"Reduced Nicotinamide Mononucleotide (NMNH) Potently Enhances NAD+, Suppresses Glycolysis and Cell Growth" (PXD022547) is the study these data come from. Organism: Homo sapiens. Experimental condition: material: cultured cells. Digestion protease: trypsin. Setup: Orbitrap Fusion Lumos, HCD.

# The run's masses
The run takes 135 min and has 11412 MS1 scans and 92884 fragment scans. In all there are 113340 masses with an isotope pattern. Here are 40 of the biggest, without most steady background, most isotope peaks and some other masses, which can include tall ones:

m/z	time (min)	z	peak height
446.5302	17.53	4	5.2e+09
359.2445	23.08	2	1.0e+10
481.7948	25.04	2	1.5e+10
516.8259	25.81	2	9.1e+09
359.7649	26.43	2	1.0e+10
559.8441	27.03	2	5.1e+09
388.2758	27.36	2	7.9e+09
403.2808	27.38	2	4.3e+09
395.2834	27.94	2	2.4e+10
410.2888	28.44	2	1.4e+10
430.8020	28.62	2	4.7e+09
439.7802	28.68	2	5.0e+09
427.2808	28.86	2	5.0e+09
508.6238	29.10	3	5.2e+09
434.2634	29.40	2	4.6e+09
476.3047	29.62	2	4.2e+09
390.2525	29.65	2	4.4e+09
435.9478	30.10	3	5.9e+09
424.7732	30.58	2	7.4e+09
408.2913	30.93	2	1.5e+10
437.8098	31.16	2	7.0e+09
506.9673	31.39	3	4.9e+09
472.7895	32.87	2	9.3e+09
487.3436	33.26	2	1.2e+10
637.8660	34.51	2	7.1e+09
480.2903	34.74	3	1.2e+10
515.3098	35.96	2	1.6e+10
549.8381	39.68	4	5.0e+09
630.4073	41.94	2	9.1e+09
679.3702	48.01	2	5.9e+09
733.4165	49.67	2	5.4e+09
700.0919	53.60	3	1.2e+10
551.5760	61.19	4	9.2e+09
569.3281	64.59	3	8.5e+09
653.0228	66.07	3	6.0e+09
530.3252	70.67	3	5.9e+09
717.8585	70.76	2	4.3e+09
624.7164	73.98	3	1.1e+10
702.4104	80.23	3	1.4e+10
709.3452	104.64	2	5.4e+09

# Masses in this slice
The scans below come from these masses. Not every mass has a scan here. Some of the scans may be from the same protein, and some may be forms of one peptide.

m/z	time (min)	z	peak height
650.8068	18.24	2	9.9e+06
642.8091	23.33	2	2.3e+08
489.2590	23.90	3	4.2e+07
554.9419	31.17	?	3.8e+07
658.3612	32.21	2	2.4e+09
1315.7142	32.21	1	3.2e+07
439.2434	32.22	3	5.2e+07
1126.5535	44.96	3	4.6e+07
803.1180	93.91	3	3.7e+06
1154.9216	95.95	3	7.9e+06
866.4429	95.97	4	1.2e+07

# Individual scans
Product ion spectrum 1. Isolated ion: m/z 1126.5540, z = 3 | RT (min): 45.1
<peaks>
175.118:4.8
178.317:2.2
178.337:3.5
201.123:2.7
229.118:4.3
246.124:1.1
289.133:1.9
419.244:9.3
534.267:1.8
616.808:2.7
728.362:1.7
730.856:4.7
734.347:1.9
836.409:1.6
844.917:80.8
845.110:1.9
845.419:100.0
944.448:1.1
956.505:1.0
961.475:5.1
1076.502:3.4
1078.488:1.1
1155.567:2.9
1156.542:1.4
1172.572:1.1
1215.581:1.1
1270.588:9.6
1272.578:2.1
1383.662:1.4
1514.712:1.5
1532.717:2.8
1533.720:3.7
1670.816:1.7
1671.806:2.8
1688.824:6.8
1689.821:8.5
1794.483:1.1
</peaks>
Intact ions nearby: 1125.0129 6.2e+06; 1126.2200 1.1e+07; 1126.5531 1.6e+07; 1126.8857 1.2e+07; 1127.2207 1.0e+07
Marked peaks: 175.12 y_1 | 845.42 y_6 | 1689.82 y_15 | 1155.57 b_9 | 1688.82 b_14 | 1671.81 y_15-H2O | 836.41 y_15-H2O 2+ | 1670.82 b_14-H2O
First choice: [TMT6plex]-AMAFSTGYPGDFTIPRPSGGGVHC[Carbamidomethyl]QEPRR 0.60
From: OTU domain-containing protein 7B (OTUD7B, Q6GQQ9), if the peptide is right

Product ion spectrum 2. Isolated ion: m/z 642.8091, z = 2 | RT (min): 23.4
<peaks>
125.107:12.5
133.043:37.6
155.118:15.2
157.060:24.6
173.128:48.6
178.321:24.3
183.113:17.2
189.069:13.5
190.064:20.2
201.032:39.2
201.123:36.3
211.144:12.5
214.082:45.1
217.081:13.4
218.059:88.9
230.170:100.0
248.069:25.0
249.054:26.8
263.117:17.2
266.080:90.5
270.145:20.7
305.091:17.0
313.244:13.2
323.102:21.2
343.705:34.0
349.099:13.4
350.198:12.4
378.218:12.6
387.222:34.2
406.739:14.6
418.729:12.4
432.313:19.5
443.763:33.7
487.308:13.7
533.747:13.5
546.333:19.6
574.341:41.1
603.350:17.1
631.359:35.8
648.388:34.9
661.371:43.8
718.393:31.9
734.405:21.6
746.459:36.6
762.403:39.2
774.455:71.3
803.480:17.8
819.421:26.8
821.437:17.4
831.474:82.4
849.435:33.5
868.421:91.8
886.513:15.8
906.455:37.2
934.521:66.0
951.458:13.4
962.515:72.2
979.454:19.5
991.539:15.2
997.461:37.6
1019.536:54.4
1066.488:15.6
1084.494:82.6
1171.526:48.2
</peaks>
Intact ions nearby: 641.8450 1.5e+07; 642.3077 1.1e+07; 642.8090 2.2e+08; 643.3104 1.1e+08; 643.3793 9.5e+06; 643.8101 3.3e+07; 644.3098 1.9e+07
Marked peaks: 266.08 y_2 | 323.10 y_3 | 868.42 y_6 | 997.46 y_7 | 1084.49 y_8 | 1171.53 y_9 | 201.12 b_2 | 774.46 b_5 | 831.47 b_6 | 962.52 b_7 | 1019.54 b_8 | 248.07 y_2-H2O | 305.09 y_3-H2O | 979.45 y_7-H2O | 1066.49 y_8-H2O | 533.75 y_8-H2O 2+ | 183.11 b_2-H2O | 270.15 b_3-H2O | 173.13 a_2 | 746.46 a_5 | 803.48 a_6 | 934.52 a_7 | 991.54 a_8 | 189.07 int(GM) | 190.06 int(GC[Carbamidomethyl]-CO) | 217.08 int(SE) | 218.06 int(GC[Carbamidomethyl]) | 349.10 int(MGC[Carbamidomethyl]) | 487.31 int(EK[TMT6plex]) | 574.34 int(SEK[TMT6plex]) | 603.35 int(K[TMT6plex]GMG) | 631.36 int(SEK[TMT6plex]G) | 661.37 int(SSEK[TMT6plex]) | 133.04 immonium C(cam) | 230.17 tag ion
First choice: LSSEK[TMT6plex]GMGC[Carbamidomethyl]S 0.99
From: Poly(rC)-binding protein 1 (PCBP1, Q15365)

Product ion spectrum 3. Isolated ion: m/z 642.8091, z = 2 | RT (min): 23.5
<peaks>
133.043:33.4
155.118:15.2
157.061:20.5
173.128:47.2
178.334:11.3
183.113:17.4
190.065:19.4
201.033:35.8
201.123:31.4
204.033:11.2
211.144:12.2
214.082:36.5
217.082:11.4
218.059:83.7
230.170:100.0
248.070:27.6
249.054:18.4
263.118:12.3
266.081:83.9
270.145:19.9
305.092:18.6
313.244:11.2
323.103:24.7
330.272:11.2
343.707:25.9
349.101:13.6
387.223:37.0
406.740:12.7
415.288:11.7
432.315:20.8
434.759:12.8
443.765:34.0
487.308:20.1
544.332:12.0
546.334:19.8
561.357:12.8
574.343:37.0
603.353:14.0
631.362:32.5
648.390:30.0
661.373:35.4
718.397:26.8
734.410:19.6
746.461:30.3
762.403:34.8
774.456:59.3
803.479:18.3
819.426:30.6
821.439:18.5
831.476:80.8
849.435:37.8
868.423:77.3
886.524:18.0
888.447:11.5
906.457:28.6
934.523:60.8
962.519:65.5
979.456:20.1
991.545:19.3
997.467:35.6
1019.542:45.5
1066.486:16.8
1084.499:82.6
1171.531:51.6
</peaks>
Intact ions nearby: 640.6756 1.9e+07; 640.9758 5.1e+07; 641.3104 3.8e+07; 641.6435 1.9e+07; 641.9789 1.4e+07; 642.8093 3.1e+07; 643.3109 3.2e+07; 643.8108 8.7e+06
The same precursor as scan 2 and at about the same time. Shared peaks include that scan's b_7, b_8, y_2, y_3, y_6, y_7, y_8 and y_9.
Marked peaks: 266.08 y_2 | 323.10 y_3 | 868.42 y_6 | 997.47 y_7 | 1084.50 y_8 | 1171.53 y_9 | 201.12 b_2 | 774.46 b_5 | 831.48 b_6 | 962.52 b_7 | 1019.54 b_8 | 248.07 y_2-H2O | 305.09 y_3-H2O | 979.46 y_7-H2O | 1066.49 y_8-H2O | 183.11 b_2-H2O | 270.15 b_3-H2O | 173.13 a_2 | 746.46 a_5 | 803.48 a_6 | 934.52 a_7 | 991.55 a_8 | 190.07 int(GC[Carbamidomethyl]-CO) | 217.08 int(SE) | 218.06 int(GC[Carbamidomethyl]) | 349.10 int(MGC[Carbamidomethyl]) | 415.29 int(K[TMT6plex]G) | 487.31 int(EK[TMT6plex]) | 544.33 int(EK[TMT6plex]G) | 574.34 int(SEK[TMT6plex]) | 603.35 int(K[TMT6plex]GMG) | 631.36 int(SEK[TMT6plex]G) | 661.37 int(SSEK[TMT6plex]) | 133.04 immonium C(cam) | 230.17 tag ion
First choice: LSSEK[TMT6plex]GMGC[Carbamidomethyl]S 0.99
From: Poly(rC)-binding protein 1 (PCBP1, Q15365)

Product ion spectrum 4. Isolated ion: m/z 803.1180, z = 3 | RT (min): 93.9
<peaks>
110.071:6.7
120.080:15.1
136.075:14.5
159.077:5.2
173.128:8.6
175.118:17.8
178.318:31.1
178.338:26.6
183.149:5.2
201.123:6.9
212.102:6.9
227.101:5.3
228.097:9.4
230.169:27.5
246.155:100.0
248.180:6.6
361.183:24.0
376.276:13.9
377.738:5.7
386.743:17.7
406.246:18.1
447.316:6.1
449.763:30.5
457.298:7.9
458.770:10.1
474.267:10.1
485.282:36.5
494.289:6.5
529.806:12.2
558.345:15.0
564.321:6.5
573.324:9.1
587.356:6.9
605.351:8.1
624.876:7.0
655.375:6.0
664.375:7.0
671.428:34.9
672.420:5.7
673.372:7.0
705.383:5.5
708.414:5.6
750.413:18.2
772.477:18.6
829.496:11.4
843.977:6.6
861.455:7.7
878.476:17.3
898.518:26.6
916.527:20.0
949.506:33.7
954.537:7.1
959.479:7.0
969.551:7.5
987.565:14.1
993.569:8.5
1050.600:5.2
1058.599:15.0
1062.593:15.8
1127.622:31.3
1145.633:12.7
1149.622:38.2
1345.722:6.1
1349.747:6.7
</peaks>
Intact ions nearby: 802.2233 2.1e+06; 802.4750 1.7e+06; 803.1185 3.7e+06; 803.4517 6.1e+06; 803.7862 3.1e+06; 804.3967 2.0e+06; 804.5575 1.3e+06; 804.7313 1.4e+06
Marked peaks: 175.12 y_1 | 246.16 y_2 | 361.18 y_3 | 474.27 y_4 | 587.36 y_5 | 750.41 y_6 | 878.48 y_7 | 949.51 y_8 | 1062.59 y_9 | 1149.62 y_10 | 1349.75 y_12 | 457.30 b_2 | 558.35 b_3 | 671.43 b_4 | 772.48 b_5 | 829.50 b_6 | 916.53 b_7 | 987.57 b_8 | 1058.60 b_9 | 1145.63 b_10 | 898.52 b_7-H2O | 969.55 b_8-H2O | 1127.62 b_10-H2O | 159.08 int(TG) | 173.13 int(VT-CO) | 201.12 int(VT) | 136.08 immonium Y | 230.17 tag ion
First choice: [TMT6plex]-QVTITGSAASISLAQYLIN[Deamidated]AR 0.99
From: Poly(rC)-binding protein 1 (PCBP1, Q15365)

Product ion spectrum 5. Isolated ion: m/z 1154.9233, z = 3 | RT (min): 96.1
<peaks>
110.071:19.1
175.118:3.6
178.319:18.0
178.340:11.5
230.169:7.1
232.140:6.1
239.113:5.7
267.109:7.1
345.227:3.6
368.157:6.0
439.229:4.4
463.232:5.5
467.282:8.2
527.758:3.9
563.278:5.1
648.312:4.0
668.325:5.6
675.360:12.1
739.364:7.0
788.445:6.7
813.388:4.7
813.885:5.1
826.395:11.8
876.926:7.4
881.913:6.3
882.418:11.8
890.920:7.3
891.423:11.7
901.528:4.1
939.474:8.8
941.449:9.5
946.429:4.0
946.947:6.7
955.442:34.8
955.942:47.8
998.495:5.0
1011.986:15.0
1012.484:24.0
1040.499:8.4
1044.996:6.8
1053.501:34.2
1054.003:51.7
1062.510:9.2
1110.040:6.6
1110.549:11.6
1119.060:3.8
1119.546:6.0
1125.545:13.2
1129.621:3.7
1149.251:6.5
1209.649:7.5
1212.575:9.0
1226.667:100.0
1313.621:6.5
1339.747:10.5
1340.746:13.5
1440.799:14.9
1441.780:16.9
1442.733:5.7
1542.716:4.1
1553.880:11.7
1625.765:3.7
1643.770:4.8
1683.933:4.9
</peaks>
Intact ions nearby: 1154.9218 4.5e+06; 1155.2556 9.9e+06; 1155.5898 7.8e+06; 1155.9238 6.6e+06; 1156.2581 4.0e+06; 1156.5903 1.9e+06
Marked peaks: 175.12 y_1 | 232.14 y_2 | 345.23 y_3 | 675.36 y_6 | 788.45 y_7 | 901.53 y_8 | 1129.62 y_10 | 1226.67 y_11 | 1339.75 y_12 | 1440.80 y_13 | 1553.88 y_14 | 668.33 b_3 | 739.36 b_4 | 826.40 b_5 | 939.47 b_6 | 1125.55 b_8 | 1212.58 b_9 | 1313.62 b_10 | 1542.72 b_12 | 1643.77 b_13 | 890.92 b_14 2+ | 955.44 b_15 2+ | 1011.99 b_16 2+ | 1062.51 b_17 2+ | 1119.06 b_18 2+ | 1209.65 y_11-NH3 | 1625.77 b_13-H2O | 881.91 b_14-H2O 2+ | 882.42 b_14-NH3 2+ | 946.43 b_15-H2O 2+ | 1053.50 b_17-H2O 2+ | 1054.00 b_17-NH3 2+ | 1110.04 b_18-H2O 2+ | 1110.55 b_18-NH3 2+ | 1149.25 p-NH3 3+ | 239.11 int(TH) | 267.11 int(HE) | 368.16 int(THE) | 439.23 int(IPNN) | 110.07 immonium H | 230.17 tag ion | 891.42 b_14 2+ 13C | 955.94 b_15 2+ 13C | 1012.48 b_16 2+ 13C | 1340.75 y_12 13C
First choice: [TMT6plex]-GYW[Dioxidation]ASLDASTQTTHELTIPNNLIGC[Carbamidomethyl]IIGR 0.85
From: Poly(rC)-binding protein 1 (PCBP1, Q15365)

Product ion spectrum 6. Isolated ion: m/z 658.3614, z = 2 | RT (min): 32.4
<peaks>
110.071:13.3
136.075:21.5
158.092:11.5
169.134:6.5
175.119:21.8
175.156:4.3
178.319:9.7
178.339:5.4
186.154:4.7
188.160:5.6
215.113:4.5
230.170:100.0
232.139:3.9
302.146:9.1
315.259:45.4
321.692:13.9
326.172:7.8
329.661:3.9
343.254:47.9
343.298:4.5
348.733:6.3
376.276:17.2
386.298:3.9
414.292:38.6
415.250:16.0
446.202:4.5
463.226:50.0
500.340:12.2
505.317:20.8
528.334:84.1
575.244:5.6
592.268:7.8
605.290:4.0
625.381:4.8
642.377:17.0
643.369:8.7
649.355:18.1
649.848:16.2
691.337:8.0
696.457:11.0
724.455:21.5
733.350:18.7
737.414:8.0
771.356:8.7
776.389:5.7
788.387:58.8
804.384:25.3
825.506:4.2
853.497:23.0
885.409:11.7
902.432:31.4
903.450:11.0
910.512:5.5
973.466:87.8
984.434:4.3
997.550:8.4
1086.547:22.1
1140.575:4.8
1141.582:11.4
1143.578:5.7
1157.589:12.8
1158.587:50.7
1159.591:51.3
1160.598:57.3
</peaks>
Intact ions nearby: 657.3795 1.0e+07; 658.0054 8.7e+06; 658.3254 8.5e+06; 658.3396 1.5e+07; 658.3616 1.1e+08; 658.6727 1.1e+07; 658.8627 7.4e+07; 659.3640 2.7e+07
Marked peaks: 175.12 y_1 | 232.14 y_2 | 463.23 y_5 | 592.27 y_6 | 691.34 y_7 | 788.39 y_8 | 902.43 y_9 | 973.47 y_10 | 343.25 b_1 | 414.29 b_2 | 528.33 b_3 | 625.38 b_4 | 724.46 b_5 | 853.50 b_6 | 910.51 b_7 | 997.55 b_8 | 158.09 y_1-NH3 | 215.11 y_2-NH3 | 302.15 y_3-NH3 | 446.20 y_5-NH3 | 575.24 y_6-NH3 | 771.36 y_8-NH3 | 885.41 y_9-NH3 | 315.26 a_1 | 386.30 a_2 | 500.34 a_3 | 696.46 a_5 | 825.51 a_6 | 649.36 p-H2O 2+ | 649.85 p-NH3 2+ | 326.17 int(PVE) | 230.17 tag ion
First choice: [TMT6plex]-IANPVEGSSGR 0.99
From: Poly(rC)-binding protein 1 (PCBP1, Q15365)

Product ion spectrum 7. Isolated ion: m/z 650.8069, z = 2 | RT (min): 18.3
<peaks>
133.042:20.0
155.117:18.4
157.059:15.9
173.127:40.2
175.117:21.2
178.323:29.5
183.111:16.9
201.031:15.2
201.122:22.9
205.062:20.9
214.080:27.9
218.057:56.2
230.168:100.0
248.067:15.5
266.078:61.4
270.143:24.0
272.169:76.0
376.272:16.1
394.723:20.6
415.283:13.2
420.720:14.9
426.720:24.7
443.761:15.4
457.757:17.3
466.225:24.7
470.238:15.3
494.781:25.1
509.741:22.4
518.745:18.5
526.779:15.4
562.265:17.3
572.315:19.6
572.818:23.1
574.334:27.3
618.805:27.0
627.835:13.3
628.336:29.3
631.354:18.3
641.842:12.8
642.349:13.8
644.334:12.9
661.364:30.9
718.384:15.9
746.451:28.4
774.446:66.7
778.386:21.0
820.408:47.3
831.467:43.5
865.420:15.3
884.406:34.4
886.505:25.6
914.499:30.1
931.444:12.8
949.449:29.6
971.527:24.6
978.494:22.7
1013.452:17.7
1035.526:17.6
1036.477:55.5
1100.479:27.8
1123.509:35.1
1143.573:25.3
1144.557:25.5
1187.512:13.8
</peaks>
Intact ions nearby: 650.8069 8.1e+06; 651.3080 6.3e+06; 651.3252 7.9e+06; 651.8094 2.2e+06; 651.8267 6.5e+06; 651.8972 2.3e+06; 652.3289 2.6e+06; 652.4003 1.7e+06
Relative to scan 2, the neutral mass is about 16.00 Da heavier. Shared peaks include scan 2's b_2, b_5, b_6 and y_2. Moved by the same mass: that scan's b_7 to 978.49, b_8 to 1035.53, y_6 to 884.41, y_7 to 1013.45, y_8 to 1100.48.
Marked peaks: 266.08 y_2 | 884.41 y_6 | 1013.45 y_7 | 1100.48 y_8 | 1187.51 y_9 | 201.12 b_2 | 774.45 b_5 | 831.47 b_6 | 978.49 b_7 | 1035.53 b_8 | 248.07 y_2-H2O | 820.41 y_6-CH4SO | 949.45 y_7-CH4SO | 1036.48 y_8-CH4SO | 1123.51 y_9-CH4SO | 183.11 b_2-H2O | 270.14 b_3-H2O | 914.50 b_7-CH4SO | 971.53 b_8-CH4SO | 173.13 a_2 | 746.45 a_5 | 618.81 p-CH4SO 2+ | 574.33 int(SEK[TMT6plex]) | 631.35 int(SEK[TMT6plex]G) | 661.36 int(SSEK[TMT6plex]) | 133.04 immonium C(cam) | 230.17 tag ion
First choice: LSSEK[TMT6plex]GM[Oxidation]GC[Carbamidomethyl]S 0.99
From: Poly(rC)-binding protein 1 (PCBP1, Q15365)

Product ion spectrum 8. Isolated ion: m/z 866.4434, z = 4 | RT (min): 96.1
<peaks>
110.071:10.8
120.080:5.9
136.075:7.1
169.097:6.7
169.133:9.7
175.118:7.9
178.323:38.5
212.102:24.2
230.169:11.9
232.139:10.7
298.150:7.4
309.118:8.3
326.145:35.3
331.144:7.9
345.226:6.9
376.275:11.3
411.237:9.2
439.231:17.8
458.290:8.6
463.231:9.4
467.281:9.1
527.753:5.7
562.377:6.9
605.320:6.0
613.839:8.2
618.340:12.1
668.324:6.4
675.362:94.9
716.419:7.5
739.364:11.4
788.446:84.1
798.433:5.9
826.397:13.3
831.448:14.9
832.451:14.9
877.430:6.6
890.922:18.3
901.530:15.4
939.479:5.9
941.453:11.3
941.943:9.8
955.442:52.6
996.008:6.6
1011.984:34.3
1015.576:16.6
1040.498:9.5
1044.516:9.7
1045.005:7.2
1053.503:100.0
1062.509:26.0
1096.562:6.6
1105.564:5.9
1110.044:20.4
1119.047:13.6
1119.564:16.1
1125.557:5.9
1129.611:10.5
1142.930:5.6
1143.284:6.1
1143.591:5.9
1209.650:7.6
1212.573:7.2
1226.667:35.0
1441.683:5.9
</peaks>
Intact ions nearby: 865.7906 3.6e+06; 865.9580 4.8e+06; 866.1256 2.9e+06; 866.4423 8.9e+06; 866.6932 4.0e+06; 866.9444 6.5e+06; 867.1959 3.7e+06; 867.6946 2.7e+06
The same neutral mass as scan 5, in a different charge state and at about the same time. Recurring here: scan 5's y_1, y_2, y_3, y_6, y_7, y_8, y_10 and y_11.
Marked peaks: 175.12 y_1 | 232.14 y_2 | 345.23 y_3 | 618.34 y_5 | 675.36 y_6 | 788.45 y_7 | 901.53 y_8 | 1015.58 y_9 | 1129.61 y_10 | 1226.67 y_11 | 613.84 y_11 2+ | 668.32 b_3 | 739.36 b_4 | 826.40 b_5 | 939.48 b_6 | 1212.57 b_9 | 1441.68 b_11 | 890.92 b_14 2+ | 955.44 b_15 2+ | 1011.98 b_16 2+ | 1062.51 b_17 2+ | 1119.05 b_18 2+ | 1209.65 y_11-NH3 | 605.32 y_11-NH3 2+ | 1053.50 b_17-H2O 2+ | 1110.04 b_18-H2O 2+ | 212.10 int(PN) | 326.15 int(PNN) | 331.14 int(IGC[Carbamidomethyl]) | 439.23 int(IPNN) | 110.07 immonium H | 136.08 immonium Y | 230.17 tag ion
First choice: [TMT6plex]-GYW[Dioxidation]ASLDASTQTTHELTIPNNLIGC[Carbamidomethyl]IIGR 0.85
From: Poly(rC)-binding protein 1 (PCBP1, Q15365)

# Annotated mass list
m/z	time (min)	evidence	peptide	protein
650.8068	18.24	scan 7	LSSEK[TMT6plex]GM[Oxidation]GC[Carbamidomethyl]S	PCBP1
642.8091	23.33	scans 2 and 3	LSSEK[TMT6plex]GMGC[Carbamidomethyl]S	PCBP1
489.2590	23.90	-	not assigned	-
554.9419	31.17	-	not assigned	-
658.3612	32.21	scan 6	[TMT6plex]-IANPVEGSSGR	PCBP1
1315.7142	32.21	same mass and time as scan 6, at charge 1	[TMT6plex]-IANPVEGSSGR	PCBP1
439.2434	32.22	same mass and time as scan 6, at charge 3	[TMT6plex]-IANPVEGSSGR	PCBP1
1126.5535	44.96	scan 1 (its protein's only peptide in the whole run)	[TMT6plex]-AMAFSTGYPGDFTIPRPSGGGVHC[Carbamidomethyl]QEPRR (uncertain)	OTUD7B, if the peptide is right (rests on one peptide)
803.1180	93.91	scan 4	[TMT6plex]-QVTITGSAASISLAQYLIN[Deamidated]AR	PCBP1
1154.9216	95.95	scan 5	[TMT6plex]-GYW[Dioxidation]ASLDASTQTTHELTIPNNLIGC[Carbamidomethyl]IIGR	PCBP1
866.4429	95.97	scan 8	[TMT6plex]-GYW[Dioxidation]ASLDASTQTTHELTIPNNLIGC[Carbamidomethyl]IIGR	PCBP1

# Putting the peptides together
- Scans 2, 3, 4, 5, 6, 7 and 8: 4 peptides of Poly(rC)-binding protein 1 (PCBP1, Q15365). These scans cover residues 269-297 and 315-356 of its 356 residues.